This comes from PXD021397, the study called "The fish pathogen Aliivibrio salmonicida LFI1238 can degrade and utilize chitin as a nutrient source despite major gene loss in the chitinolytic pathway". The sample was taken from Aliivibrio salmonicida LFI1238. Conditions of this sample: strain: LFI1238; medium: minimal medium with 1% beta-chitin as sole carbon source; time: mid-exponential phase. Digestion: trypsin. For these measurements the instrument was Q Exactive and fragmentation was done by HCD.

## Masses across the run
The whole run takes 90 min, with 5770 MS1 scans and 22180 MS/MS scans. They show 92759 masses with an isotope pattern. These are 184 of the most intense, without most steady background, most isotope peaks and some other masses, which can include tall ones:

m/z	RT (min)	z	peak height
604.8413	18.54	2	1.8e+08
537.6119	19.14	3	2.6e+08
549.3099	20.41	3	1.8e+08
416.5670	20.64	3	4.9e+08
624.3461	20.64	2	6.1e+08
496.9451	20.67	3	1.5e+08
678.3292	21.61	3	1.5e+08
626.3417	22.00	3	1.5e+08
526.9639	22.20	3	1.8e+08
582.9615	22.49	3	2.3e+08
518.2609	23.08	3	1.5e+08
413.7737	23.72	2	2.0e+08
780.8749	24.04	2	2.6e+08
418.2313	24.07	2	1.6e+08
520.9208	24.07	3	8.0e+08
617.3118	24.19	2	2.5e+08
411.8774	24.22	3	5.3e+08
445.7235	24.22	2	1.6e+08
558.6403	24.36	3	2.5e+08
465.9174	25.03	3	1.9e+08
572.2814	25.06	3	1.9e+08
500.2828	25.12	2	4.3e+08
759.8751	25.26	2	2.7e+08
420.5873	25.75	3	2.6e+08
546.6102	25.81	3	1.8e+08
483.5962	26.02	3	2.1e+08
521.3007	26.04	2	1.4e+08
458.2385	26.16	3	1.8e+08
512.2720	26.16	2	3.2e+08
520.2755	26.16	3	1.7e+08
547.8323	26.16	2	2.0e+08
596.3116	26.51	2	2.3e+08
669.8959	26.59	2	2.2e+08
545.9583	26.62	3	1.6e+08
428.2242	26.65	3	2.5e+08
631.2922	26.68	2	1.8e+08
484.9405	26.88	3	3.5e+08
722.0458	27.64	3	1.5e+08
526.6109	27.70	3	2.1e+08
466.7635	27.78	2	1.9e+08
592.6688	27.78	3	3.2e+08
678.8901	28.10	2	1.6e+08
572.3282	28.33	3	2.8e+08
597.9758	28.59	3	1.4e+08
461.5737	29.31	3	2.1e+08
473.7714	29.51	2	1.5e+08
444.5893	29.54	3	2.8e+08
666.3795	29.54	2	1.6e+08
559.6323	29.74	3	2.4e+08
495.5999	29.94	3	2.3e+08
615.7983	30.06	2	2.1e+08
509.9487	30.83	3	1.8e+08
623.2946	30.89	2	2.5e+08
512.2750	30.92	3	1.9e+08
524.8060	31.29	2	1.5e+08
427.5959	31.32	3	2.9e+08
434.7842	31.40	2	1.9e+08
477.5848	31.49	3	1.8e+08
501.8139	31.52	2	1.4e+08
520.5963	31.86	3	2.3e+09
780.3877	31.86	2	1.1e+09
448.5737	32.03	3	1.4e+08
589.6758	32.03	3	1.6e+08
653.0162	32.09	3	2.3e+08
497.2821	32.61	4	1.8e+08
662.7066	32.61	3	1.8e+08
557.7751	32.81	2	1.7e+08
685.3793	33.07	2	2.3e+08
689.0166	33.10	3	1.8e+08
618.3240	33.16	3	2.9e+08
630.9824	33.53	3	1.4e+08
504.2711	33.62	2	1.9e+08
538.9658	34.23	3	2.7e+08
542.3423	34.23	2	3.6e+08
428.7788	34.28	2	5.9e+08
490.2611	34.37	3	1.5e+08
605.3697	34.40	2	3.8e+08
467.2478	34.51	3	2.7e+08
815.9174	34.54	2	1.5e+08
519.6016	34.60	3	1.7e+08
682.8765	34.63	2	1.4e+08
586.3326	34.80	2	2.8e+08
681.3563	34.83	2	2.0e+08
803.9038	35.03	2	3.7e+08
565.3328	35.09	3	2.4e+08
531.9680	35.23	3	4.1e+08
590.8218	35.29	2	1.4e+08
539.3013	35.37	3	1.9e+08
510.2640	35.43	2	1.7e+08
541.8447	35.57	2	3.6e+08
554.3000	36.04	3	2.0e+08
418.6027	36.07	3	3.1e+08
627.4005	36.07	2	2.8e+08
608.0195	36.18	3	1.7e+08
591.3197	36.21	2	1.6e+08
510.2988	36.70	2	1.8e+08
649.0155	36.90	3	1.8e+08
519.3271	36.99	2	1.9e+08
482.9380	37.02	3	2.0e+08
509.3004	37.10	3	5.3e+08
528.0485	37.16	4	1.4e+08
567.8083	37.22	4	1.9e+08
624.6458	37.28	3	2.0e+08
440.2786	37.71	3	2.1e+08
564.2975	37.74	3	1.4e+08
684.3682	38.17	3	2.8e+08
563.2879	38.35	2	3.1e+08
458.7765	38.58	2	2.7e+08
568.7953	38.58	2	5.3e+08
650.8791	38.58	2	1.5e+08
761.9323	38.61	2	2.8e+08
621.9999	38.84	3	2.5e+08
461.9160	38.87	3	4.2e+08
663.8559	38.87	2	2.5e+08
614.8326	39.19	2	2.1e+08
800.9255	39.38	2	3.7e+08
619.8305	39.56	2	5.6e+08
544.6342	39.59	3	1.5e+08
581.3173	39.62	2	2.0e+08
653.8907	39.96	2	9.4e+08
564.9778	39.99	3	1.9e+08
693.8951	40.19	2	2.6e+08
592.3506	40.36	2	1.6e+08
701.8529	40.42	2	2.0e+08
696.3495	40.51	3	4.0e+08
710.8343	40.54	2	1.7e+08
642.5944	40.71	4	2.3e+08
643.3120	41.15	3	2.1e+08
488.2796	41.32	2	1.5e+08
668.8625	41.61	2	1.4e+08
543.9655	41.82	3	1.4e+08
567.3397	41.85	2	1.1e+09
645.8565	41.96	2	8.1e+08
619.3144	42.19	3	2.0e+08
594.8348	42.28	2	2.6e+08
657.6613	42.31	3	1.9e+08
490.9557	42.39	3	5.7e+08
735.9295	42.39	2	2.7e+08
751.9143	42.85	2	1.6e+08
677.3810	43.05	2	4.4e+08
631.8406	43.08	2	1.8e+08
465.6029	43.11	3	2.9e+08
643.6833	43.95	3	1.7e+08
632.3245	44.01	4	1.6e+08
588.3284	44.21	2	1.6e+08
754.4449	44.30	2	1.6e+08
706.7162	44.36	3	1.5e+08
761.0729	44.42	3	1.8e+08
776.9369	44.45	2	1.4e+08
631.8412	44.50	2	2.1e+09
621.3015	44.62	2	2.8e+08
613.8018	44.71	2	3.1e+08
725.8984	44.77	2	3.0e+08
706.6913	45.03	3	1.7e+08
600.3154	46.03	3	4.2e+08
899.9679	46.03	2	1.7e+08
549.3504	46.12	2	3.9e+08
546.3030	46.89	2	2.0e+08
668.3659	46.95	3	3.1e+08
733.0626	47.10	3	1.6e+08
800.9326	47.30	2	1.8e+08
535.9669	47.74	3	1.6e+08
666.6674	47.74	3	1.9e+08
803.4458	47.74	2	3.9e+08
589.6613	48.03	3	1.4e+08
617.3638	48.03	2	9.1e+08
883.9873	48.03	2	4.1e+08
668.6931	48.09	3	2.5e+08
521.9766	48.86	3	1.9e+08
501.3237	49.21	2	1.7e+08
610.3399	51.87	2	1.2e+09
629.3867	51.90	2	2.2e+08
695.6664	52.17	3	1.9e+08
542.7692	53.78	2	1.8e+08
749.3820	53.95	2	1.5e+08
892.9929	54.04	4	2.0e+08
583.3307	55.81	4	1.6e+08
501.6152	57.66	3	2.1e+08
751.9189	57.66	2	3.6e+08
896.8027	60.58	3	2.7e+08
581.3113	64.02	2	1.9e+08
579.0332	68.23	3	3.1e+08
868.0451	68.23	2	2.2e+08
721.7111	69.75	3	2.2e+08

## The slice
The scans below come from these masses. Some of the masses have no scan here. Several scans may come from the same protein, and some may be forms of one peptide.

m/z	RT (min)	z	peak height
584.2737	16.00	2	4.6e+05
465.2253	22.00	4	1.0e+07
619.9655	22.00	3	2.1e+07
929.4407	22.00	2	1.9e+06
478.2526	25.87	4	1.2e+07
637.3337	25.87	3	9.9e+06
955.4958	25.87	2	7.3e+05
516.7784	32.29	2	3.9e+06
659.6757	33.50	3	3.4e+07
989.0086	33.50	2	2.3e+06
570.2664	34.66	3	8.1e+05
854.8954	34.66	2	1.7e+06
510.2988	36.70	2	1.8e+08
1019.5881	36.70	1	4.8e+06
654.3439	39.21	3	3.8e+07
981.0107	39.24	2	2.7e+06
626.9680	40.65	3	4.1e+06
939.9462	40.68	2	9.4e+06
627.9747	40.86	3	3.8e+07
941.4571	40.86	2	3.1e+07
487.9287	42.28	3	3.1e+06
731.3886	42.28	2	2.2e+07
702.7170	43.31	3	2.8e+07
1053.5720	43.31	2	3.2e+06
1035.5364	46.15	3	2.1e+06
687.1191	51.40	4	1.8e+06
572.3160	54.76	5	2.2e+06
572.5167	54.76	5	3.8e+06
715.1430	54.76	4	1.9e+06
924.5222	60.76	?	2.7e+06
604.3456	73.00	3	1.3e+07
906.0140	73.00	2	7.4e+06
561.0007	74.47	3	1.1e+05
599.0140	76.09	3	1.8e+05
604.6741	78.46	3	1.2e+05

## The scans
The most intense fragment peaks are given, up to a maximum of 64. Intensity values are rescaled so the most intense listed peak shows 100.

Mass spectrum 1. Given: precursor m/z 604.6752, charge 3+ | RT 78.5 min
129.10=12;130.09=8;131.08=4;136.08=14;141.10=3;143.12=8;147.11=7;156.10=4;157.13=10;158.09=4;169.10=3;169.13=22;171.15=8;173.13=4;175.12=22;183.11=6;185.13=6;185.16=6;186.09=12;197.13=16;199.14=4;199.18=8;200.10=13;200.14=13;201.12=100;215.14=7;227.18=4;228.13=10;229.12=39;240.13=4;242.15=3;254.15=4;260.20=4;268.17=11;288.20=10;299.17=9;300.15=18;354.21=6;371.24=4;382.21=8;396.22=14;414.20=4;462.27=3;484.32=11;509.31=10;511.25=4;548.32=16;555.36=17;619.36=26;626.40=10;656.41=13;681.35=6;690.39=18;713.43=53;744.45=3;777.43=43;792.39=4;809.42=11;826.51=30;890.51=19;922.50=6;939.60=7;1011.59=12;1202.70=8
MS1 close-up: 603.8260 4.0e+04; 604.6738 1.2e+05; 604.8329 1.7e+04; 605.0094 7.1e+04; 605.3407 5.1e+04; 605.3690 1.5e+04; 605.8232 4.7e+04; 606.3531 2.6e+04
Marked peaks:
mz,ion
175.12,y1 +R
288.20,y2 +L
548.32,y4 +LM(+15.99)
619.36,y5 +A
690.39,y6 +A
777.43,y7 +S
890.51,y8 +L
1202.70,y11 +AQI
229.12,b2 +N(+0.98)I
300.15,b3 +A
414.20,b4 +N
511.25,b5 +P
681.35,b7 +VA
809.42,b8 +Q
922.50,b9 +I
158.09,y1-17
371.24,y3-64
484.32,y4-64
555.36,y5-64
626.40,y6-64
713.43,y7-64
826.51,y8-64
939.60,y9-64
792.39,b8-17
201.12,a2
157.13,internal IA-28
169.13,internal PV-28
185.13,internal IA
186.09,internal AN
197.13,internal PV
199.18,internal IL-28
200.10,internal AQ
227.18,internal IL
242.15,internal QI
268.17,internal PVA
299.17,internal IAN
382.21,internal ANPV
396.22,internal IANP
509.31,internal PVAQI
Best candidate: N(+0.98)IANPVAQILSAALM(+15.99)LR
Posterior probability: 0.75
Other possibilities: NIAN(+0.98)PVAQILSAALM(+15.99)LR [0.20]
Protein: 3-isopropylmalate dehydrogenase (leuB, B6ELJ9)

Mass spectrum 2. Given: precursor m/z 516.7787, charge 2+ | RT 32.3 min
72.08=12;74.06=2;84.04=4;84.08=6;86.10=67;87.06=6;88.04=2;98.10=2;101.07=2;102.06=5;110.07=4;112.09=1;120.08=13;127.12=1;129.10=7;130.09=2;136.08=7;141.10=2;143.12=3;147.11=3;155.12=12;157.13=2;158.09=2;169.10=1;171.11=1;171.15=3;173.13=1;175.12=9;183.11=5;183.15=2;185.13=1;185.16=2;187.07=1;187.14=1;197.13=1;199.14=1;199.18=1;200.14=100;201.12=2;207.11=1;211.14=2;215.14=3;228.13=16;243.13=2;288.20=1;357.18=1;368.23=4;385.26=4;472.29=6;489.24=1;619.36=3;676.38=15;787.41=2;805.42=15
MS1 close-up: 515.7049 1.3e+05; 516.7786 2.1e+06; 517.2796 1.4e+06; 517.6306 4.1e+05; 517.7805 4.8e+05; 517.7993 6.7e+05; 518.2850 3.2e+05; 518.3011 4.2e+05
Marked peaks:
mz,ion
175.12,y1 +R
288.20,y2 +L
385.26,y3 +P
472.29,y4 +S
619.36,y5 +F
676.38,y6 +G
805.42,y7 +E
228.13,b2 +(+57.02)-GL
357.18,b3 +E
158.09,y1-17
368.23,y3-17
787.41,y7-18
87.06,a1
200.14,a2
183.15,internal PL-28
187.07,internal EG
211.14,internal PL
215.14,internal LE-28
243.13,internal LE
84.04,Imm-E-18
86.10,Imm-L/I
102.06,Imm-E
112.09,Imm-R-17
120.08,Imm-F
Best candidate: (+57.02)-GLEGFSPLR
Posterior probability: 0.70
Other possibilities: n/a
Protein: 3-isopropylmalate dehydrogenase (leuB, B6ELJ9), if the peptide is right

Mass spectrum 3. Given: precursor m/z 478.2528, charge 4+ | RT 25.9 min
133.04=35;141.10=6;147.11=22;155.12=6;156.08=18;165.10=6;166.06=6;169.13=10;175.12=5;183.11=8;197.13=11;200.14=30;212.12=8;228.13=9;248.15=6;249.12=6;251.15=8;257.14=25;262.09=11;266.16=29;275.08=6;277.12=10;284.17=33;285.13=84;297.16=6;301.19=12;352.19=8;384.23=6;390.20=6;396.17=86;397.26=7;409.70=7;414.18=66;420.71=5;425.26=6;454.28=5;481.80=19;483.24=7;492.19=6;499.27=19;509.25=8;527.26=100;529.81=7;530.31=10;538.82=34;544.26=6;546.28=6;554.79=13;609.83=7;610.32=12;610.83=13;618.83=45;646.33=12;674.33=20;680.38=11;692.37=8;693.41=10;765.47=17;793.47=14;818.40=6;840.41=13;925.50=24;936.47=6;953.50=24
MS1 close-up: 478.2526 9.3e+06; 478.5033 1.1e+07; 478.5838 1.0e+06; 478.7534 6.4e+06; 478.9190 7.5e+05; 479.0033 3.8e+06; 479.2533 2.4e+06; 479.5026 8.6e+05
Marked peaks:
mz,ion
147.11,y1 +K
284.17,y2 +H
397.26,y3 +I
693.41,y6 +PAQ
425.26,y7^2 +R
481.80,y8^2 +L
538.82,y9^2 +N
618.83,y10^2 +C(+57.02)
692.37,y11^2 +F
285.13,b2 +HF
414.18,b3 +E
527.26,b4 +L
674.33,b5 +F
266.16,y2-18
530.31,y9-17^2
610.32,y10-17^2
396.17,b3-18
509.25,b4-18
257.14,a2
499.27,a4
646.33,a5
200.14,internal NL-28
228.13,internal NL
249.12,internal FE-28
251.15,internal IH
275.08,internal C(+57.02)N
277.12,internal FE
297.16,internal PAQ
384.23,internal NLR
390.20,internal FEL
544.26,internal C(+57.02)NLR
133.04,Imm-C(cam)
610.83,y10-17^2 M+1
Best candidate: HFELFC(+57.02)NLRPAQIHK
Posterior probability: 0.99
Other possibilities: n/a
Protein: 3-isopropylmalate dehydrogenase (leuB, B6ELJ9)

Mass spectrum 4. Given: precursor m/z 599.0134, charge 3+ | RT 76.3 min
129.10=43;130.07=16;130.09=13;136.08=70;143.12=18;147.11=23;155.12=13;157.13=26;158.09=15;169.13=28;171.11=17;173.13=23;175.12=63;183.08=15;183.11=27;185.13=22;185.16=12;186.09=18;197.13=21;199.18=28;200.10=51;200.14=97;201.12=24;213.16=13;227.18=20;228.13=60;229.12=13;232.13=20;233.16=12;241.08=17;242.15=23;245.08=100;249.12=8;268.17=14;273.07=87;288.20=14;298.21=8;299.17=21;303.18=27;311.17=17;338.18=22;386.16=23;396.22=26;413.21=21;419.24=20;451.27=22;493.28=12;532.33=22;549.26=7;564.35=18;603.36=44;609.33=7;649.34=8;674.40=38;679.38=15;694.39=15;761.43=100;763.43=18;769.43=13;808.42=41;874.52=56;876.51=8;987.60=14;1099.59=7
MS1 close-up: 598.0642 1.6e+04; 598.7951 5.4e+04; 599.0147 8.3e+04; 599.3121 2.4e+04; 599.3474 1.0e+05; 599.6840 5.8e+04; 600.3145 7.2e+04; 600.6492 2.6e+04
Marked peaks:
mz,ion
175.12,y1 +R
288.20,y2 +L
419.24,y3 +M
532.33,y4 +L
603.36,y5 +A
674.40,y6 +A
761.43,y7 +S
874.52,y8 +L
987.60,y9 +I
228.13,b2 +NI
299.17,b3 +A
413.21,b4 +N
609.33,b6 +PV
158.09,y1-17
200.14,a2
268.17,internal PVA
311.17,internal NPV
396.22,internal IANP
Best candidate: NIANPVAQILSAALMLR
Posterior probability: 0.99
Other possibilities: n/a
Protein: 3-isopropylmalate dehydrogenase (leuB, B6ELJ9)

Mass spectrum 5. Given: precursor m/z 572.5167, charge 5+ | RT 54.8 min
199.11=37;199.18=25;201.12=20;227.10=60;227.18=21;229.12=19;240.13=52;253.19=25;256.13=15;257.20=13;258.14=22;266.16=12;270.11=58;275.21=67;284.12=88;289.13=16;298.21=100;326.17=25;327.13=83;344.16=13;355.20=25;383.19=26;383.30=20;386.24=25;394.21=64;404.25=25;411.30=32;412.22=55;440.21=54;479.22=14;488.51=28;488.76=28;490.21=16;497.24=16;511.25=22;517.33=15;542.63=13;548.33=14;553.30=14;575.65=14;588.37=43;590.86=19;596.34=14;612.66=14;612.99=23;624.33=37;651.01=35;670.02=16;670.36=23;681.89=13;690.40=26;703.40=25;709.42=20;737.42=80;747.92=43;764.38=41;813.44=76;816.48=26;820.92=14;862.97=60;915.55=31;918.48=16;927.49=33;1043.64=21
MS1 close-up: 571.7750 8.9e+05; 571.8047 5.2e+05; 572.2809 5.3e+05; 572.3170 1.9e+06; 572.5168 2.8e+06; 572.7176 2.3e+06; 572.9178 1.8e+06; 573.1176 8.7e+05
Marked peaks:
mz,ion
275.21,y2 +KK
404.25,y3 +E
517.33,y4 +I
588.37,y5 +A
703.40,y6 +D
816.48,y7 +L
915.55,y8 +V
1043.64,y9 +K
590.86,y10^2 +H
690.40,y12^2 +QA
747.92,y13^2 +D
813.44,y14^2 +M
542.63,y14^3
862.97,y15^2 +V
575.65,y15^3
927.49,y16^2 +E
651.01,y17^3 +P
670.02,y18^3 +G
298.21,b3 +IAI
411.30,b4 +L
737.42,b8
257.20,y2-18
386.24,y3-18
681.89,y12-17^2
918.48,y16-18^2
383.30,a4
709.42,a8
199.11,internal PE-28
199.18,internal IL-28
201.12,internal EV-28
227.10,internal PE
227.18,internal IL
229.12,internal EV
240.13,internal EK-18
258.14,internal EK
266.16,internal HK
270.11,internal PGD
284.12,internal GPE
326.17,internal PEV
327.13,internal PGDG
383.19,internal LPGD
440.21,internal PGDGI
497.24,internal PGDGIG
670.36,y18^3 M+1
Best candidate: IAILPGDGIGPEVMDQAHKVLDAIEKK with an M+1 precursor
Posterior probability: 0.99
Other possibilities: n/a
Protein: 3-isopropylmalate dehydrogenase (leuB, B6ELJ9)

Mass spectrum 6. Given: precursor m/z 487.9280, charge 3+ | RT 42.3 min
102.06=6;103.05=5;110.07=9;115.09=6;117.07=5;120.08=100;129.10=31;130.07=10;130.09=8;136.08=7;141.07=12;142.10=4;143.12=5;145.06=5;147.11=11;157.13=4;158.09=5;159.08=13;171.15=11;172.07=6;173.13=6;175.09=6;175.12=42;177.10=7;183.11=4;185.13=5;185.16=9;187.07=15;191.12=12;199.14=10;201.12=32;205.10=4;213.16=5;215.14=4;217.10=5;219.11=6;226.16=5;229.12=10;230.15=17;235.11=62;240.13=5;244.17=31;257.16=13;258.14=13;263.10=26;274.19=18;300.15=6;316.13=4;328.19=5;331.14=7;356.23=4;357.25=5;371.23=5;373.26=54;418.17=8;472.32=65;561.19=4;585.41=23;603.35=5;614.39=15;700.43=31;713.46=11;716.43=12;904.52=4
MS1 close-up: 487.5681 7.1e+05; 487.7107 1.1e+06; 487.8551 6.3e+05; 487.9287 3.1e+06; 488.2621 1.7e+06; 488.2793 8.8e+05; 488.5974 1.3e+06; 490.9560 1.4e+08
Marked peaks:
mz,ion
175.12,y1 +R
274.19,y2 +V
373.26,y3 +V
472.32,y4 +V
585.41,y5 +I
700.43,y6 +D
904.52,y8 +GF
187.07,b2 +AD
300.15,b3 +I
158.09,y1-17
257.16,y2-17
356.23,y3-17
159.08,a2
117.07,internal SG-28
145.06,internal SG
171.15,internal VV-28
172.07,internal GN
173.13,internal IS-28
177.10,internal GF-28
183.11,internal IS-18
185.16,internal IV-28
199.14,internal VV
201.12,internal IS
205.10,internal GF
213.16,internal IV
229.12,internal DI
235.11,internal FD-28
263.10,internal FD
316.13,internal SGNG
328.19,internal DIV
120.08,Imm-F
Best candidate: ADISGNGFDIVVVR
Posterior probability: 0.99
Other possibilities: n/a
Protein: 3-isopropylmalate dehydrogenase (leuB, B6ELJ9)
Probably co-isolated: ASVLAEKQK/2 at m/z 487.29, with y1 147.11, b3 258.14, b4 371.23, y5 603.35, y6 716.43

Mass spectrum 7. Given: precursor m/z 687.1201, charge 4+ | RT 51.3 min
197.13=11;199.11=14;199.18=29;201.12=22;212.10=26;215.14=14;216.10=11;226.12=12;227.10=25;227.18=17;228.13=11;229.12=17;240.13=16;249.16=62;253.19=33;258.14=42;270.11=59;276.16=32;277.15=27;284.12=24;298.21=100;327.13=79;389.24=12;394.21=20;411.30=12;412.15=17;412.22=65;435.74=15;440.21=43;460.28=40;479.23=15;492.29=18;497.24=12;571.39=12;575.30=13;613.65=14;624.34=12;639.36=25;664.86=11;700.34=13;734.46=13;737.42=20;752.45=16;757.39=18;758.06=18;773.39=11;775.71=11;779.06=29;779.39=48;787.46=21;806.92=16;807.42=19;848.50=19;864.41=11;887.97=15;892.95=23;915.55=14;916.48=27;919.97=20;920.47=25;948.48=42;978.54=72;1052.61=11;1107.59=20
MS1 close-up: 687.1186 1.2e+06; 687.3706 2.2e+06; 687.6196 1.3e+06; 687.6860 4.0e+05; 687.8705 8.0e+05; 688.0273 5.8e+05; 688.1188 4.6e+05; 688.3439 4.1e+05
Marked peaks:
mz,ion
276.16,y2 +EK
389.24,y3 +I
460.28,y4 +A
575.30,y5 +D
787.46,y7 +VL
915.55,y8 +K
1052.61,y9 +H
757.39,y13^2
806.92,y14^2 +V
919.97,y16^2 +PE
613.65,y16^3
948.48,y17^2 +G
779.06,y22^3
298.21,b3 +IAI
411.30,b4 +L
737.42,b8
258.14,y2-18
887.97,y16-64^2
916.48,y17-64^2
228.13,internal GIG
270.11,internal PGD
284.12,internal GPE
327.13,internal PGDG
440.21,internal PGDGI
497.24,internal PGDGIG
779.39,y22^3 M+1
807.42,y14^2 M+1
920.47,y16^2 M+1
Best candidate: IAILPGDGIGPEVM(+15.99)DQAHKVLDAIEK
Posterior probability: 0.99
Other possibilities: n/a
Protein: 3-isopropylmalate dehydrogenase (leuB, B6ELJ9)

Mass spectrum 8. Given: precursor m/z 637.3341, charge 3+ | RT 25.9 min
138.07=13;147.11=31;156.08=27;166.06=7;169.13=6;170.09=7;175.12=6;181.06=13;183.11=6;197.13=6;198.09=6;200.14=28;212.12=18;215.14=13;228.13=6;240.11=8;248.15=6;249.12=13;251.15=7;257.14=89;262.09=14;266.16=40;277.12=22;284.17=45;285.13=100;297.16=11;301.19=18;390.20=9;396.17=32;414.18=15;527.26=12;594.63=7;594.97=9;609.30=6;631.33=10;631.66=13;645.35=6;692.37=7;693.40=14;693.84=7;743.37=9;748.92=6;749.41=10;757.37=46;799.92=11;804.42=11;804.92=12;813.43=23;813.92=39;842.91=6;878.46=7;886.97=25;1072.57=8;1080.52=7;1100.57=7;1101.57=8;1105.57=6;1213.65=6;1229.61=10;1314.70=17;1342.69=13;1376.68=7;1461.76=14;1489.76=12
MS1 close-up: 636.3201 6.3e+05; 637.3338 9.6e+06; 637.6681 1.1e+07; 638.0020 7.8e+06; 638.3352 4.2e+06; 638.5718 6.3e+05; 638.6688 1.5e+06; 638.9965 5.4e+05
Same neutral mass as scan 3, at another charge and at about the same time. The peaks in common include scan 3's b2, b3, b4, y1, y2, y6 and y11^2.
Marked peaks:
mz,ion
147.11,y1 +K
284.17,y2 +H
693.40,y6
692.37,y11^2
748.92,y12^2 +L
813.43,y13^2 +E
886.97,y14^2 +F
285.13,b2 +HF
414.18,b3 +E
527.26,b4 +L
609.30,b9^2
757.37,b12^2 +PAQ
266.16,y2-18
804.42,y13-18^2
878.46,y14-17^2
396.17,b3-18
257.14,a2
631.33,parent-18^3
200.14,internal NL-28
228.13,internal NL
249.12,internal FE-28
251.15,internal IH
277.12,internal FE
297.16,internal PAQ
390.20,internal FEL
631.66,parent-18^3 M+1
804.92,y13-18^2 M+1
Best candidate: HFELFC(+57.02)NLRPAQIHK
Posterior probability: 0.99
Other possibilities: n/a
Protein: 3-isopropylmalate dehydrogenase (leuB, B6ELJ9)

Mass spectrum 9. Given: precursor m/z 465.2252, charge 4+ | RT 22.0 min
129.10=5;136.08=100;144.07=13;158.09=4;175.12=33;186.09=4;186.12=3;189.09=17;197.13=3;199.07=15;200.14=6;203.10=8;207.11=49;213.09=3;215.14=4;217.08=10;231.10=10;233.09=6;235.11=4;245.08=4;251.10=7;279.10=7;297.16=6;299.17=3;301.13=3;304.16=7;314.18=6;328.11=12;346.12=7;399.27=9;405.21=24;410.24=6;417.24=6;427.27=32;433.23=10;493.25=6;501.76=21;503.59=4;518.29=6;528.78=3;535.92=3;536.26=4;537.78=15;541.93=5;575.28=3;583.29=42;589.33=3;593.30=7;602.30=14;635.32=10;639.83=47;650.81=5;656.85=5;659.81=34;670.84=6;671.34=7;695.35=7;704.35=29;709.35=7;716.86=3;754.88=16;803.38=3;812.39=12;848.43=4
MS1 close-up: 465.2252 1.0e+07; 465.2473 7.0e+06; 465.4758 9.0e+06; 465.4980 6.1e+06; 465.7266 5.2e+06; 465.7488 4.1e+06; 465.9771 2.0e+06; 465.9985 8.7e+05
Marked peaks:
mz,ion
175.12,y1 +R
304.16,y2 +E
417.24,y3 +I
709.35,y5 +YE
433.23,y6^2 +R
501.76,y7^2 +H
583.29,y8^2 +Y
639.83,y9^2 +I
704.35,y10^2 +E
754.88,y11^2 +T
503.59,y11^3
812.39,y12^2 +D
541.93,y12^3
235.11,b2 +AY
158.09,y1-17
848.43,y6-17
493.25,y7-17^2
695.35,y10-18^2
803.38,y12-18^2
207.11,a2
189.09,internal DT-28
199.07,internal DT-18
203.10,internal TE-28
213.09,internal TE-18
217.08,internal DT
231.10,internal TE
251.10,internal YD-28
279.10,internal YD
301.13,internal YH
328.11,internal DTE-18
346.12,internal DTE
136.08,Imm-Y
Best candidate: AYDTEIYHRYEIER
Posterior probability: 0.99
Other possibilities: n/a
Protein: 3-isopropylmalate dehydrogenase (leuB, B6ELJ9)
Probably co-isolated: KGQILDEAREEALTER/4 at m/z 465.25, with b2 186.12, b3 314.18, y3 405.21, b4 427.27, y4 518.29, y5 589.33

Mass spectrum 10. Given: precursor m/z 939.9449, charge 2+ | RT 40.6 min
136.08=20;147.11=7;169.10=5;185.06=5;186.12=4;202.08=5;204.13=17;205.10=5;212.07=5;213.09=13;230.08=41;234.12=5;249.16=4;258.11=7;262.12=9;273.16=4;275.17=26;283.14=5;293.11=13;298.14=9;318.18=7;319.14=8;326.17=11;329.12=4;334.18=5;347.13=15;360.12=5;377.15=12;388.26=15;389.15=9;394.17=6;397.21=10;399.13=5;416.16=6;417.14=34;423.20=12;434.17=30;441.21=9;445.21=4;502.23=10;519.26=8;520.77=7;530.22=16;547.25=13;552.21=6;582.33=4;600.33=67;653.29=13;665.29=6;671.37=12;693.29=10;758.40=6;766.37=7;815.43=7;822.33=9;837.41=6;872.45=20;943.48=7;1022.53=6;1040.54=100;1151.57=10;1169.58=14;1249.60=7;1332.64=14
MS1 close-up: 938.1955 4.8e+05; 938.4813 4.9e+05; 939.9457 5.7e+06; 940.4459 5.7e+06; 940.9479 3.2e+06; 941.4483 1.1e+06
Marked peaks:
mz,ion
147.11,y1 +K
204.13,y2 +G
275.17,y3 +A
388.26,y4 +I
600.33,y6 +PD
671.37,y7 +A
758.40,y8 +S
815.43,y9 +G
872.45,y10 +G
943.48,y11 +A
1040.54,y12 +P
520.77,y12^2
1169.58,y13 +E
1332.64,y14 +Y
230.08,b2 +DN
377.15,b3 +F
434.17,b4 +G
547.25,b5 +L
186.12,y2-18
582.33,y6-18
1022.53,y12-18
1151.57,y13-18
212.07,b2-18
360.12,b3-17
416.16,b4-18
417.14,b4-17
530.22,b5-17
693.29,b6-17
822.33,b7-17
202.08,a2
519.26,a5
169.10,internal PA
205.10,internal FG
213.09,internal PD
234.12,internal NF-28
262.12,internal NF
283.14,internal PAGG
293.11,internal YE
298.14,internal EPA
318.18,internal FGL
319.14,internal NFG
326.17,internal PDI
334.18,internal GLY
397.21,internal APDI
441.21,internal PAGGSA
136.08,Imm-Y
Best candidate: DNFGLYEPAGGSAPDIAGK
Posterior probability: 0.98
Other possibilities: n/a
Protein: 3-isopropylmalate dehydrogenase (leuB, B6ELJ9)

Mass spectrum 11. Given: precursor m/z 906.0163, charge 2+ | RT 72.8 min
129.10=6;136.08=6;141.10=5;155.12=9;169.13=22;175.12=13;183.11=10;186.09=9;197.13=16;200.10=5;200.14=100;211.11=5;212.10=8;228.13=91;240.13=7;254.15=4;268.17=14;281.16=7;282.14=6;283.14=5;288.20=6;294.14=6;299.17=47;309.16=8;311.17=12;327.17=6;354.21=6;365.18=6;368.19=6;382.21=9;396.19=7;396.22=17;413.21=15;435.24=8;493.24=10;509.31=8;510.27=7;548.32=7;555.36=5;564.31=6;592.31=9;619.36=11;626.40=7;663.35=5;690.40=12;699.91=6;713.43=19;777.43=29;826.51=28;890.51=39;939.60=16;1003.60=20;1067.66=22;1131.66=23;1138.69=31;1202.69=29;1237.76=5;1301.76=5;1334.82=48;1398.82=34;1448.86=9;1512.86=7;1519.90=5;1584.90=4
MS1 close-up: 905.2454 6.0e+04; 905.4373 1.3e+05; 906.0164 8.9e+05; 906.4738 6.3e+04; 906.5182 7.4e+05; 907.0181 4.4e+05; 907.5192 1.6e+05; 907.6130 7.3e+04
Relative to scan 4, the neutral mass is about 16.00 Da heavier. Shared peaks include that scan's b2, b3, b4, y1 and y2. Moved by the same mass: scan 4's y3 to 435.24, y4 to 548.32, y5 to 619.36, y6 to 690.40, y7 to 777.43.
Marked peaks:
mz,ion
175.12,y1 +R
288.20,y2 +L
435.24,y3 +M(+15.99)
548.32,y4 +L
619.36,y5 +A
690.40,y6 +A
777.43,y7 +S
890.51,y8 +L
1003.60,y9 +I
1131.66,y10 +Q
1202.69,y11 +A
1301.76,y12 +V
1398.82,y13 +P
699.91,y13^2
1512.86,y14 +N
228.13,b2 +NI
299.17,b3 +A
413.21,b4 +N
510.27,b5 +P
555.36,y5-64
626.40,y6-64
713.43,y7-64
826.51,y8-64
939.60,y9-64
1067.66,y10-64
1138.69,y11-64
1237.76,y12-64
1334.82,y13-64
1448.86,y14-64
1519.90,y15-64
211.11,b2-17
281.16,b3-18
282.14,b3-17
396.19,b4-17
493.24,b5-17
592.31,b6-17
663.35,b7-17
200.14,a2
169.13,internal PV-28
186.09,internal AN
197.13,internal PV
200.10,internal AQ
212.10,internal NP
268.17,internal PVA
283.14,internal ANP
311.17,internal NPV
382.21,internal ANPV
396.22,internal IANP
509.31,internal PVAQI
Best candidate: NIANPVAQILSAALM(+15.99)LR
Posterior probability: 0.99
Other possibilities: n/a
Protein: 3-isopropylmalate dehydrogenase (leuB, B6ELJ9)

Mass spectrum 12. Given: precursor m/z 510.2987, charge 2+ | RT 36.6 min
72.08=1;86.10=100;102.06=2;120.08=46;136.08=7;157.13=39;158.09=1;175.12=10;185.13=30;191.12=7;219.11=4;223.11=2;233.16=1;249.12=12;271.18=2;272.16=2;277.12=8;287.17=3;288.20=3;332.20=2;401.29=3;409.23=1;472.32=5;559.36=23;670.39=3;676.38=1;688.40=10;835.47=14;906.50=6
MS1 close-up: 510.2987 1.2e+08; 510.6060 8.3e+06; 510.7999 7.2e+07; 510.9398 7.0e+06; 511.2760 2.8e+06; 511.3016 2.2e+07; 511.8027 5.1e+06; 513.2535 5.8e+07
Marked peaks:
mz,ion
175.12,y1 +R
288.20,y2 +L
401.29,y3 +L
472.32,y4 +A
559.36,y5 +S
688.40,y6 +E
835.47,y7 +F
906.50,y8 +A
185.13,b2 +IA
332.20,b3 +F
158.09,y1-17
271.18,y2-17
670.39,y6-18
409.23,y7-18^2
157.13,a2
191.12,internal AF-28
219.11,internal AF
249.12,internal FE-28
272.16,internal SAL
277.12,internal FE
86.10,Imm-L/I
102.06,Imm-E
120.08,Imm-F
Best candidate: IAFESALLR
Posterior probability: 0.99
Other possibilities: n/a
Protein: 3-isopropylmalate dehydrogenase (leuB, B6ELJ9)

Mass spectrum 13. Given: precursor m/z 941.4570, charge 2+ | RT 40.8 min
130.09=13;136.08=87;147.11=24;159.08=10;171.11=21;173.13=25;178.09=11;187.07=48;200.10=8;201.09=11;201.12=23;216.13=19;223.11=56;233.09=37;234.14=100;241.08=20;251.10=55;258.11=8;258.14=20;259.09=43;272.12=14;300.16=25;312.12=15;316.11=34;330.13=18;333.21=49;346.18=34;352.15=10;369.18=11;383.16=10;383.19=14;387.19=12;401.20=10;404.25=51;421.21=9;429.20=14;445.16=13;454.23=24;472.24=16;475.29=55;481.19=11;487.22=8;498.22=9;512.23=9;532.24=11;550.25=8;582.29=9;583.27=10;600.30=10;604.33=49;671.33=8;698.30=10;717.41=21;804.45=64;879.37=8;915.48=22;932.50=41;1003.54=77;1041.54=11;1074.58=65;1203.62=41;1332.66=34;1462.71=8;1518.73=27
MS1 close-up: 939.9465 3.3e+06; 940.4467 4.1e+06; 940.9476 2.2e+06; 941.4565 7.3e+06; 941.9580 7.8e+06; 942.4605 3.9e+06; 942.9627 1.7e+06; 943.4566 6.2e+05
Marked peaks:
mz,ion
147.11,y1 +K
234.14,y2 +S
333.21,y3 +V
404.25,y4 +A
475.29,y5 +A
604.33,y6 +E
717.41,y7 +I
804.45,y8 +S
932.50,y9 +Q
1003.54,y10 +A
1074.58,y11 +A
1203.62,y12 +E
1332.66,y13 +E
1518.73,y15 +GE
251.10,b2 +YS
421.21,b4 +LG
550.25,b5 +E
879.37,b8 +EEA
130.09,y1-17
216.13,y2-18
915.48,y9-17
233.09,b2-18
346.18,b3-18
532.24,b5-18
223.11,a2
159.08,internal GE-28
171.11,internal LG
173.13,internal SL-28
187.07,internal GE
200.10,internal AQ
201.09,internal EA
201.12,internal SL
241.08,internal EE-18
258.14,internal SLG
259.09,internal EE
272.12,internal EAA
300.16,internal LGE
312.12,internal EEA-18
316.11,internal GEE
330.13,internal EEA
387.19,internal SLGE
401.20,internal SIEA
429.20,internal LGEE
445.16,internal GEEE
136.08,Imm-Y
Best candidate: YSLGEEEAAQSIEAAVSK
Posterior probability: 0.99
Other possibilities: n/a
Protein: 3-isopropylmalate dehydrogenase (leuB, B6ELJ9)

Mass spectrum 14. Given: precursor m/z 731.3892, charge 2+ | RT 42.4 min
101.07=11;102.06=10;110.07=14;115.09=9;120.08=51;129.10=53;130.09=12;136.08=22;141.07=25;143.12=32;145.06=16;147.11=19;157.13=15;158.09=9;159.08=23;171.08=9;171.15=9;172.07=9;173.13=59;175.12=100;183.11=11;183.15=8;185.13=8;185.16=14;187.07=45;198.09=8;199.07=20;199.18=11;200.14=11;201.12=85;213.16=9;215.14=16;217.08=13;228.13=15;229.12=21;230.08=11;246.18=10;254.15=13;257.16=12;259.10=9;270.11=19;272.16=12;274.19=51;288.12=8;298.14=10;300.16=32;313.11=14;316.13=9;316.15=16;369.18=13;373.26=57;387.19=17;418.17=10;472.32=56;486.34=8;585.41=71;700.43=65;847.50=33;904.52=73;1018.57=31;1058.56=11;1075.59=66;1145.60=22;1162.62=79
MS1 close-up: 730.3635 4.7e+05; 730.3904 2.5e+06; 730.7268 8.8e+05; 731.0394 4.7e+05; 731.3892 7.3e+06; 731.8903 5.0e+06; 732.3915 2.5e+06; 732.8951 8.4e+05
Same neutral mass as scan 6, in a different charge state and at about the same time. Recurring here: that scan's b3, y1, y2, y3, y4, y5, y6 and y8.
Marked peaks:
mz,ion
175.12,y1 +R
274.19,y2 +V
373.26,y3 +V
472.32,y4 +V
585.41,y5 +I
700.43,y6 +D
847.50,y7 +F
904.52,y8 +G
1018.57,y9 +N
1075.59,y10 +G
1162.62,y11 +S
187.07,b2 +AD
300.16,b3 +I
387.19,b4 +S
158.09,y1-17
257.16,y2-17
1058.56,y10-17
1145.60,y11-17
369.18,b4-18
159.08,a2
272.16,a3
145.06,internal SG
172.07,internal GN
173.13,internal IS-28
183.11,internal IS-18
185.16,internal IV-28
201.12,internal IS
213.16,internal IV
229.12,internal DI
259.10,internal SGN
298.14,internal DIS-18
316.13,internal SGNG
316.15,internal DIS
120.08,Imm-F
Best candidate: ADISGNGFDIVVVR
Posterior probability: 0.99
Other possibilities: n/a
Protein: 3-isopropylmalate dehydrogenase (leuB, B6ELJ9)

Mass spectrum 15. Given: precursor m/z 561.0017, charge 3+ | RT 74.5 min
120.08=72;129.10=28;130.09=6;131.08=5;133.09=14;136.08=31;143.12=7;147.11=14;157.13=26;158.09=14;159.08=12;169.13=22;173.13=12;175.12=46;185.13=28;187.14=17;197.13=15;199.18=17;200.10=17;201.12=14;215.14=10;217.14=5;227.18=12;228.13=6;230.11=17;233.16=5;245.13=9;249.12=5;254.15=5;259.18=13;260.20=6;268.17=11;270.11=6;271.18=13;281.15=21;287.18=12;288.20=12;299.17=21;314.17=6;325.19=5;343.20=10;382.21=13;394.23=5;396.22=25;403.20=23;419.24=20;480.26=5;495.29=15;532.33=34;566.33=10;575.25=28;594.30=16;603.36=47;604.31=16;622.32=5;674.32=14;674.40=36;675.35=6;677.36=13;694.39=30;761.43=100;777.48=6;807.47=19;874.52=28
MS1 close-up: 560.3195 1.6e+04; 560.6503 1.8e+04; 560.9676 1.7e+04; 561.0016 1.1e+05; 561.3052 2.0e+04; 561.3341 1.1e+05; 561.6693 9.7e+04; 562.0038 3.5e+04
Against scan 4, the neutral mass is about 114.04 Da lighter. Recurring here: scan 4's y1, y2, y3, y4, y5, y6, y7 and y8. Moved by the same mass: that scan's b4 to 299.17 (b3 here), b6 to 495.29 (b5 here).
Marked peaks:
mz,ion
175.12,y1 +R
288.20,y2 +L
419.24,y3 +M
532.33,y4 +L
603.36,y5 +A
674.40,y6 +A
761.43,y7 +S
874.52,y8 +L
185.13,b2 +IA
299.17,b3 +N
396.22,b4 +P
495.29,b5 +V
566.33,b6 +A
694.39,b7 +Q
807.47,b8 +I
158.09,y1-17
677.36,b7-17
157.13,a2
271.18,a3
131.08,internal SA-28
159.08,internal SA
169.13,internal PV-28
173.13,internal LS-28
197.13,internal PV
199.18,internal IL-28
200.10,internal AQ
201.12,internal LS
217.14,internal LM-28
227.18,internal IL
230.11,internal SAA
245.13,internal LM
268.17,internal PVA
343.20,internal LSAA
382.21,internal ANPV
Best candidate: IANPVAQILSAALMLR
Posterior probability: 0.99
Other possibilities: n/a
Protein: 3-isopropylmalate dehydrogenase (leuB, B6ELJ9)

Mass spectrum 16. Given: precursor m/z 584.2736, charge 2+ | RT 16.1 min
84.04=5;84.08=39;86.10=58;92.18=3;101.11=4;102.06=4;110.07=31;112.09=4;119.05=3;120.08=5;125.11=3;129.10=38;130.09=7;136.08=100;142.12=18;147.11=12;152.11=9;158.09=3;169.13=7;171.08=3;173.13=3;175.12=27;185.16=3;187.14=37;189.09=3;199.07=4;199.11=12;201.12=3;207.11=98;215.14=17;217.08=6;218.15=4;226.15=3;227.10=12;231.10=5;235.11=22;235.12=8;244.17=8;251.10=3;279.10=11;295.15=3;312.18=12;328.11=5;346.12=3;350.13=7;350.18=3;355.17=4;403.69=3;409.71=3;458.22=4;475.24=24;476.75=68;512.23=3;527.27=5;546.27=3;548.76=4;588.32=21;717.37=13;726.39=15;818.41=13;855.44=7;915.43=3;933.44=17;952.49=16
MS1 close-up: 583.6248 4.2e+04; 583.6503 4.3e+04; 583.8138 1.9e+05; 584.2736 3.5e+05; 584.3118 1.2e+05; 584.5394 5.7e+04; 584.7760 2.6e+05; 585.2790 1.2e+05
Compared with scan 9, the neutral mass is about 690.34 Da lighter. Recurring here: that scan's b2 and y1. Moved by the same mass, divided by the ion's charge: scan 9's y11^2 to 409.71 (y6^2 here).
Marked peaks:
mz,ion
175.12,y1 +R
312.18,y2 +H
475.24,y3 +Y
588.32,y4 +I
717.37,y5 +E
818.41,y6 +T
409.71,y6^2
933.44,y7 +D
548.76,y8^2 +Y
235.11,b2 +AY
350.13,b3 +D
158.09,y1-17
295.15,y2-17
458.22,y3-17
350.18,y5-18^2
915.43,y7-18
207.11,a2
189.09,internal DT-28
199.07,internal DT-18
217.08,internal DT
231.10,internal TE
251.10,internal YD-28
279.10,internal YD
328.11,internal DTE-18
346.12,internal DTE
84.04,Imm-E-18
86.10,Imm-L/I
102.06,Imm-E
110.07,Imm-H
112.09,Imm-R-17
136.08,Imm-Y
Best candidate: AYDTEIYHR
Posterior probability: 0.99
Other possibilities: n/a
Protein: 3-isopropylmalate dehydrogenase (leuB, B6ELJ9)

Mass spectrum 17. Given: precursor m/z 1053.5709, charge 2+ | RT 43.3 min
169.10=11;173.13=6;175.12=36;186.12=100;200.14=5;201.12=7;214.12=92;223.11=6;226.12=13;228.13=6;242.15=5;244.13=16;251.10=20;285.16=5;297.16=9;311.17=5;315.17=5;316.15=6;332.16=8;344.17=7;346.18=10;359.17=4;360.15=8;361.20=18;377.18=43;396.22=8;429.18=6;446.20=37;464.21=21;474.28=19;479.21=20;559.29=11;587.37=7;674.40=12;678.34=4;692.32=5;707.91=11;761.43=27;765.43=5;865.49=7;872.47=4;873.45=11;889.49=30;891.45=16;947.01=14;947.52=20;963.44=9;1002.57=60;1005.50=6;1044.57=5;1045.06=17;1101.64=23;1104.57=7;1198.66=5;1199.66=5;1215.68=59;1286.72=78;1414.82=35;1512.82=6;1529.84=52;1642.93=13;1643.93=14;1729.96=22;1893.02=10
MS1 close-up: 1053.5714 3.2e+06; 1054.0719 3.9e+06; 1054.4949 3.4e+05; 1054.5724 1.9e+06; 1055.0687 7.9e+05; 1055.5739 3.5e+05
Marked peaks:
mz,ion
175.12,y1 +R
361.20,y2 +W
474.28,y3 +L
587.37,y4 +I
674.40,y5 +S
761.43,y6 +S
889.49,y7 +Q
1002.57,y8 +L
1101.64,y9 +V
1215.68,y10 +N
1286.72,y11 +A
1414.82,y12 +K
707.91,y12^2
1529.84,y13 +D
765.43,y13^2
1642.93,y14 +I
1729.96,y15 +S
865.49,y15^2
1893.02,y16 +Y
947.01,y16^2
214.12,b2 +NV
377.18,b3 +Y
464.21,b4 +S
692.32,b6 +ID
891.45,b8 +KA
1005.50,b9 +N
1104.57,b10 +V
344.17,y2-17
872.47,y7-17
1198.66,y10-17
1512.82,y13-17
359.17,b3-18
360.15,b3-17
446.20,b4-18
559.29,b5-18
873.45,b8-18
186.12,a2
1044.57,parent-18^2
1045.06,parent-17^2
173.13,internal SI-28
200.14,internal KA
201.12,internal SI
223.11,internal YS-28
242.15,internal LQ
244.13,internal DK
251.10,internal YS
285.16,internal ANV
315.17,internal DKA
316.15,internal SID
479.21,internal YSID
947.52,y16^2 M+1
1199.66,y10-17 M+1
1643.93,y14 M+1
Best candidate: NVYSIDKANVLQSSILWR
Posterior probability: 0.99
Other possibilities: n/a
Protein: 3-isopropylmalate dehydrogenase (leuB, B6ELJ9)

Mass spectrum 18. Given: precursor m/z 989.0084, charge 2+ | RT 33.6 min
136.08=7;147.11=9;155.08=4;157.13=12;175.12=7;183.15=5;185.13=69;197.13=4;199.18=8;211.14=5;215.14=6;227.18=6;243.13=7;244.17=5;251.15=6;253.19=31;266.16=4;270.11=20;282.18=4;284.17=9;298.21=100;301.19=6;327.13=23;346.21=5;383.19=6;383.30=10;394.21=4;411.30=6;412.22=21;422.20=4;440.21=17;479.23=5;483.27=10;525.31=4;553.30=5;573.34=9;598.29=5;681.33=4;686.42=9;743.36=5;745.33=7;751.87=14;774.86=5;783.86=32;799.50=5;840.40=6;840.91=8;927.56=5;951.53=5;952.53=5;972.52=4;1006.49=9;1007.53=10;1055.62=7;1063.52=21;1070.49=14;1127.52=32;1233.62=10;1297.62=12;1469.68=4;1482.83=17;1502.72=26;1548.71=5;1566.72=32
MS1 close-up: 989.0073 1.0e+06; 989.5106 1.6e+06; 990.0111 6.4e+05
Against scan 7, the neutral mass is about 768.45 Da lighter. Recurring here: scan 7's b3 and b4. Moved by the same mass: that scan's y9 to 284.17 (y2 here).
Marked peaks:
mz,ion
147.11,y1 +K
284.17,y2 +H
483.27,y4 +QA
598.29,y5 +D
745.33,y6 +M(+15.99)
1070.49,y9 +PEV
1127.52,y10 +G
1297.62,y12 +GI
1469.68,y14 +GD
1566.72,y15 +P
783.86,y15^2
840.40,y16^2 +L
185.13,b2 +IA
298.21,b3 +I
411.30,b4 +L
266.16,y2-18
681.33,y6-64
1006.49,y9-64
1063.52,y10-64
1233.62,y12-64
1502.72,y15-64
1548.71,y15-18
751.87,y15-64^2
774.86,y15-18^2
157.13,a2
383.30,a4
155.08,internal PG
183.15,internal LP-28
199.18,internal IL-28
211.14,internal LP
227.18,internal IL
270.11,internal PGD
327.13,internal PGDG
383.19,internal LPGD
440.21,internal PGDGI
840.91,y16^2 M+1
Best candidate: IAILPGDGIGPEVM(+15.99)DQAHK
Posterior probability: 0.99
Other possibilities: n/a
Protein: 3-isopropylmalate dehydrogenase (leuB, B6ELJ9)

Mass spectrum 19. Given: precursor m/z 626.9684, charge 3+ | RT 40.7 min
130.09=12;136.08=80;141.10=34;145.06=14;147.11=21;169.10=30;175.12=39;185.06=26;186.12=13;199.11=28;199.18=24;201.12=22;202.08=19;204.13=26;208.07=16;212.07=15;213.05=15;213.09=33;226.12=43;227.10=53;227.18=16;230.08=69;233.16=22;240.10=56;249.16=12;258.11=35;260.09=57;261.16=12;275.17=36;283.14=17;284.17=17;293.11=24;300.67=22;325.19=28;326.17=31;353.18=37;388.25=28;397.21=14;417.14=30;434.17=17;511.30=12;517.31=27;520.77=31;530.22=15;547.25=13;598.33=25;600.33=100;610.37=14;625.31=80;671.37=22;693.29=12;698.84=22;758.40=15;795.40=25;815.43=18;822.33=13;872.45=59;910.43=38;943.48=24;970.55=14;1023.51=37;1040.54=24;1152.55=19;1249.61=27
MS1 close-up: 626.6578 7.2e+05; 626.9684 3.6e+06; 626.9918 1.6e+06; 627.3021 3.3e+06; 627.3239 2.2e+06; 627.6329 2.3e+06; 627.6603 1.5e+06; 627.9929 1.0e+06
Same neutral mass as scan 10, at another charge and at about the same time. The peaks in common include scan 10's y6, y7, y8, y9, y10, y11, y12 and y12^2.
Marked peaks:
mz,ion
147.11,y1 +K
204.13,y2 +G
275.17,y3 +A
388.25,y4 +I
600.33,y6 +PD
300.67,y6^2
671.37,y7 +A
758.40,y8 +S
815.43,y9 +G
872.45,y10 +G
943.48,y11 +A
1040.54,y12 +P
520.77,y12^2
230.08,b2 +DN
434.17,b4 +FG
547.25,b5 +L
130.09,y1-17
186.12,y2-18
1023.51,y12-17
1152.55,y13-17
212.07,b2-18
213.05,b2-17
417.14,b4-17
530.22,b5-17
693.29,b6-17
822.33,b7-17
202.08,a2
141.10,internal PA-28
145.06,internal GS
169.10,internal PA
199.11,internal EP-28
213.09,internal PD
226.12,internal PAG
227.10,internal EP
283.14,internal PAGG
293.11,internal YE
326.17,internal PDI
397.21,internal APDI
136.08,Imm-Y
Best candidate: DNFGLYEPAGGSAPDIAGK
Posterior probability: 0.99
Other possibilities: n/a
Protein: 3-isopropylmalate dehydrogenase (leuB, B6ELJ9)
Probably co-isolated: EQIIFPEIDYDKVDR/3 at m/z 627.32, with y1 175.12, b2 258.11, y4 517.31, y6 795.40, y7 910.43, y10 1249.61

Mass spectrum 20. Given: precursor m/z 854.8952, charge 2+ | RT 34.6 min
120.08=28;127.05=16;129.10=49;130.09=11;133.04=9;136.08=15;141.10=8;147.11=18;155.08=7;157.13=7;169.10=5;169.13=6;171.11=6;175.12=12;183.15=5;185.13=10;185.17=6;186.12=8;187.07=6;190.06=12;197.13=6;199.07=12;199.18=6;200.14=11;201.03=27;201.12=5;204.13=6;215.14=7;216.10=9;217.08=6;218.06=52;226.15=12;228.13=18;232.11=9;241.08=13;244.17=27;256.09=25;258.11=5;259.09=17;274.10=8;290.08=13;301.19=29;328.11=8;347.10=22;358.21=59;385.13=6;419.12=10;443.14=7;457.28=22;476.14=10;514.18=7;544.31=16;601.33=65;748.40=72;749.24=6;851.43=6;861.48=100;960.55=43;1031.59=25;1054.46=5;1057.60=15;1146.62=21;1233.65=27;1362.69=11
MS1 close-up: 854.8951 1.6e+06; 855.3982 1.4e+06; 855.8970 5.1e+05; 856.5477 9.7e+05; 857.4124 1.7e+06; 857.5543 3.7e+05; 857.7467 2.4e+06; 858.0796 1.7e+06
Marked peaks:
mz,ion
147.11,y1 +K
244.17,y2 +P
301.19,y3 +G
358.21,y4 +G
457.28,y5 +V
544.31,y6 +S
601.33,y7 +G
748.40,y8 +F
861.48,y9 +L
960.55,y10 +V
1031.59,y11 +A
1146.62,y12 +D
1233.65,y13 +S
1362.69,y14 +E
218.06,b2 +GC(+57.02)
347.10,b3 +E
476.14,b4 +E
749.24,b7 +SDA
129.10,y1-18
130.09,y1-17
226.15,y2-18
190.06,a2
155.08,internal GP
171.11,internal AV
187.07,internal DA
199.07,internal ES-18
217.08,internal ES
241.08,internal EE-18
256.09,internal SDA-18
259.09,internal EE
274.10,internal SDA
290.08,internal C(+57.02)E
419.12,internal C(+57.02)EE
120.08,Imm-F
133.04,Imm-C(cam)
Best candidate: GC(+57.02)EESDAVLFGSVGGPK
Posterior probability: 0.99
Other possibilities: n/a
Protein: 3-isopropylmalate dehydrogenase (leuB, B6ELJ9)

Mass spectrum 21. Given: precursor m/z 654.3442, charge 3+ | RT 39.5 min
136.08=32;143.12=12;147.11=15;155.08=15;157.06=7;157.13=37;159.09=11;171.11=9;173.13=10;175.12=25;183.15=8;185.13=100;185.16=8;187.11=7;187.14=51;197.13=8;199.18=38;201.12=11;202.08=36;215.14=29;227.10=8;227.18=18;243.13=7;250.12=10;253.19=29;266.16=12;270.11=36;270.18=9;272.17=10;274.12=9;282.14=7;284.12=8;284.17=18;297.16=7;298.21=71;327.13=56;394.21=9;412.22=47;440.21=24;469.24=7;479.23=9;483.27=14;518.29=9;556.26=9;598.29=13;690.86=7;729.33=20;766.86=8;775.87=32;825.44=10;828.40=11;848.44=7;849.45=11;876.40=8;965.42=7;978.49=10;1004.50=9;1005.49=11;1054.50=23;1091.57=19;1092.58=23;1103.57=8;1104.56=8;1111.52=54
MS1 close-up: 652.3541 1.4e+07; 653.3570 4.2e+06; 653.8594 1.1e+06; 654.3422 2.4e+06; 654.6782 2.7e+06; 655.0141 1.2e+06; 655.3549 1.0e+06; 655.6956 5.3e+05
Compared with scan 18, the neutral mass is about 15.99 Da lighter. Shared peaks include that scan's b2, b3, y1, y2, y4 and y5. Shifted by that mass, divided by the ion's charge: that scan's y6 to 729.33, y9 to 1054.50, y10 to 1111.52, y15^2 to 775.87.
Marked peaks:
mz,ion
147.11,y1 +K
284.17,y2 +H
483.27,y4 +QA
598.29,y5 +D
729.33,y6 +M
828.40,y7 +V
479.23,y8^2 +E
1054.50,y9 +P
1111.52,y10 +G
556.26,y10^2
775.87,y15^2
185.13,b2 +IA
298.21,b3 +I
266.16,y2-18
766.86,y15-18^2
157.13,a2
270.11,internal PGD
284.12,internal GPE
327.13,internal PGDG
440.21,internal PGDGI
Best candidate: IAILPGDGIGPEVMDQAHK
Posterior probability: 0.99
Other possibilities: n/a
Protein: 3-isopropylmalate dehydrogenase (leuB, B6ELJ9)
Probably co-isolated: SNIGLVYLVKEDNELTR/3 at m/z 655.02, with y1 175.12, b2 202.08, y4 518.29, y7 876.40, y8 1004.50, y9 1103.57

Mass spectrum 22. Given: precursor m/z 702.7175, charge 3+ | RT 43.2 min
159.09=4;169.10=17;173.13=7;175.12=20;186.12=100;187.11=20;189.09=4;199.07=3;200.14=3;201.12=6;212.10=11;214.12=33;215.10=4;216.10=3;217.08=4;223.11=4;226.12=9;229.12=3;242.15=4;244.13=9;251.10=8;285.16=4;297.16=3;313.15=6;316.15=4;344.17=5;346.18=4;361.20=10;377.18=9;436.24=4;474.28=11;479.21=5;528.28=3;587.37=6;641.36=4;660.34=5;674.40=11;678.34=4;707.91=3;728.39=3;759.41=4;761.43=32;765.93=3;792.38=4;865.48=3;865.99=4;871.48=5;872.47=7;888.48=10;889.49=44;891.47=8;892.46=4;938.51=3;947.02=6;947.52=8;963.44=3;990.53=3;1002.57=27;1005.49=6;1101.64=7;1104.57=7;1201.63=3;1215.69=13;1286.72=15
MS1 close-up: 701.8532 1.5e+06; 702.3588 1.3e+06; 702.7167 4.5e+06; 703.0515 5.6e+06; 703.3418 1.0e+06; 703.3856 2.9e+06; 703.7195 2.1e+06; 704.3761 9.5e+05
The same neutral mass as scan 17, at another charge and at about the same time. The peaks in common include that scan's y7, y8, y9, y10, y11, y12^2, y15^2 and y16^2.
Marked peaks:
mz,ion
175.12,y1 +R
361.20,y2 +W
474.28,y3 +L
587.37,y4 +I
674.40,y5 +S
761.43,y6 +S
889.49,y7 +Q
1002.57,y8 +L
1101.64,y9 +V
1215.69,y10 +N
1286.72,y11 +A
707.91,y12^2 +K
865.48,y15^2 +SID
947.02,y16^2 +Y
214.12,b2 +NV
377.18,b3 +Y
1005.49,b9
1104.57,b10 +V
344.17,y2-17
871.48,y7-18
872.47,y7-17
436.24,y7-18^2
938.51,y16-17^2
186.12,a2
173.13,internal SI-28
200.14,internal KA
201.12,internal SI
216.10,internal QS
223.11,internal YS-28
229.12,internal ID
242.15,internal LQ
244.13,internal DK
251.10,internal YS
285.16,internal ANV
316.15,internal SID
479.21,internal YSID
159.09,Imm-W
865.99,y15^2 M+1
947.52,y16^2 M+1
Best candidate: NVYSIDKANVLQSSILWR
Posterior probability: 0.99
Other possibilities: n/a
Protein: 3-isopropylmalate dehydrogenase (leuB, B6ELJ9)

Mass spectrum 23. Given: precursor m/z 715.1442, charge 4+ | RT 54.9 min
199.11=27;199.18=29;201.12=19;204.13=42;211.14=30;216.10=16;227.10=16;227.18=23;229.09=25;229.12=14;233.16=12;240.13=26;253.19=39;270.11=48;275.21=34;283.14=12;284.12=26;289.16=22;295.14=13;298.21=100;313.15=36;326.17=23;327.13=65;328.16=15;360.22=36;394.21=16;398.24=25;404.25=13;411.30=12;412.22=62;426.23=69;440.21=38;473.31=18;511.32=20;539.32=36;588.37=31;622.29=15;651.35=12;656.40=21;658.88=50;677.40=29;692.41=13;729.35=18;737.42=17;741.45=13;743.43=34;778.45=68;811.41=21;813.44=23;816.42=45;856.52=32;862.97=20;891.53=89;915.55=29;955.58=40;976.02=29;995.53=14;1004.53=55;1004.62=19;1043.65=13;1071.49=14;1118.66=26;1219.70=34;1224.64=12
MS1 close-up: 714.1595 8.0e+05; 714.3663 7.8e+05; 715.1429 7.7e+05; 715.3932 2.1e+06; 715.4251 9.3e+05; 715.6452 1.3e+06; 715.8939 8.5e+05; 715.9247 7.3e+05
Relative to scan 21, the neutral mass is about 896.54 Da heavier. The peaks in common include scan 21's b3. Moved by the same mass, divided by the ion's charge: scan 21's y1 to 1043.65 (y9 here), y10^2 to 1004.53 (y18^2 here).
Marked peaks:
mz,ion
275.21,y2 +KK
404.25,y3 +E
588.37,y5 +AI
915.55,y8 +VLD
1043.65,y9 +K
813.44,y14^2
862.97,y15^2 +V
976.02,y17^2 +PE
1004.53,y18^2 +G
816.42,y23^3
298.21,b3 +IAI
411.30,b4 +L
737.42,b8
995.53,y18-18^2
270.11,internal PGD
284.12,internal GPE
326.17,internal PEV
327.13,internal PGDG
440.21,internal PGDGI
Best candidate: IAILPGDGIGPEVMDQAHKVLDAIEKK
Posterior probability: 0.90
Other possibilities: n/a
Protein: 3-isopropylmalate dehydrogenase (leuB, B6ELJ9)

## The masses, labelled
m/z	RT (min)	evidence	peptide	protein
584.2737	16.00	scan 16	AYDTEIYHR	leuB
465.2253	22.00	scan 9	AYDTEIYHRYEIER	leuB
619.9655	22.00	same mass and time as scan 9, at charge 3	AYDTEIYHRYEIER	leuB
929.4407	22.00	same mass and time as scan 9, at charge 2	AYDTEIYHRYEIER	leuB
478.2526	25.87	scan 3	HFELFC(+57.02)NLRPAQIHK	leuB
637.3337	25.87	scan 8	HFELFC(+57.02)NLRPAQIHK	leuB
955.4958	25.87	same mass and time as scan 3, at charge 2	HFELFC(+57.02)NLRPAQIHK	leuB
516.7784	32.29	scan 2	(+57.02)-GLEGFSPLR (uncertain)	leuB, if the peptide is right
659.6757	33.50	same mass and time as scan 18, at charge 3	IAILPGDGIGPEVM(+15.99)DQAHK	leuB
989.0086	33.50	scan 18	IAILPGDGIGPEVM(+15.99)DQAHK	leuB
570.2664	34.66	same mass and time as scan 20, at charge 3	GC(+57.02)EESDAVLFGSVGGPK	leuB
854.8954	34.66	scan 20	GC(+57.02)EESDAVLFGSVGGPK	leuB
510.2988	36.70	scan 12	IAFESALLR	leuB
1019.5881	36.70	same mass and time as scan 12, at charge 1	IAFESALLR	leuB
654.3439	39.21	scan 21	IAILPGDGIGPEVMDQAHK	leuB
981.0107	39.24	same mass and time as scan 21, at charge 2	IAILPGDGIGPEVMDQAHK	leuB
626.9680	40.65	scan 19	DNFGLYEPAGGSAPDIAGK	leuB
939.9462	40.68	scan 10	DNFGLYEPAGGSAPDIAGK	leuB
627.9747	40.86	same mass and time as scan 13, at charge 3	YSLGEEEAAQSIEAAVSK	leuB
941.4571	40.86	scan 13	YSLGEEEAAQSIEAAVSK	leuB
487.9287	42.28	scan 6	ADISGNGFDIVVVR	leuB
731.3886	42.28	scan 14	ADISGNGFDIVVVR	leuB
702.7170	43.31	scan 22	NVYSIDKANVLQSSILWR	leuB
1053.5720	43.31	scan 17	NVYSIDKANVLQSSILWR	leuB
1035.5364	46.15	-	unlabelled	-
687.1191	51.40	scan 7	IAILPGDGIGPEVM(+15.99)DQAHKVLDAIEK	leuB
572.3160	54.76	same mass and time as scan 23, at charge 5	IAILPGDGIGPEVMDQAHKVLDAIEKK	leuB
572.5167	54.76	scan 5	IAILPGDGIGPEVMDQAHKVLDAIEKK with an M+1 precursor	leuB
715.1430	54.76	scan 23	IAILPGDGIGPEVMDQAHKVLDAIEKK	leuB
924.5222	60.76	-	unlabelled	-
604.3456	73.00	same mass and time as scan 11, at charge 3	NIANPVAQILSAALM(+15.99)LR	leuB
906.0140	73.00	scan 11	NIANPVAQILSAALM(+15.99)LR	leuB
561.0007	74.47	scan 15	IANPVAQILSAALMLR	leuB
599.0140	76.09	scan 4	NIANPVAQILSAALMLR	leuB
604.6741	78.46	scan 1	N(+0.98)IANPVAQILSAALM(+15.99)LR (site uncertain)	leuB

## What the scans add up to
- Scans 1, 3, 4, 5, 6, 7, 8, 9, 10, 11, 12, 13, 14, 15, 16, 17, 18, 19, 20, 21, 22 and 23: 14 peptides of 3-isopropylmalate dehydrogenase (leuB, B6ELJ9). These scans cover residues 8-34, 65-81, 102-116, 126-139, 162-175, 179-187, 190-207 and 276-329 of its 363 residues. Scan 2 may belong here too.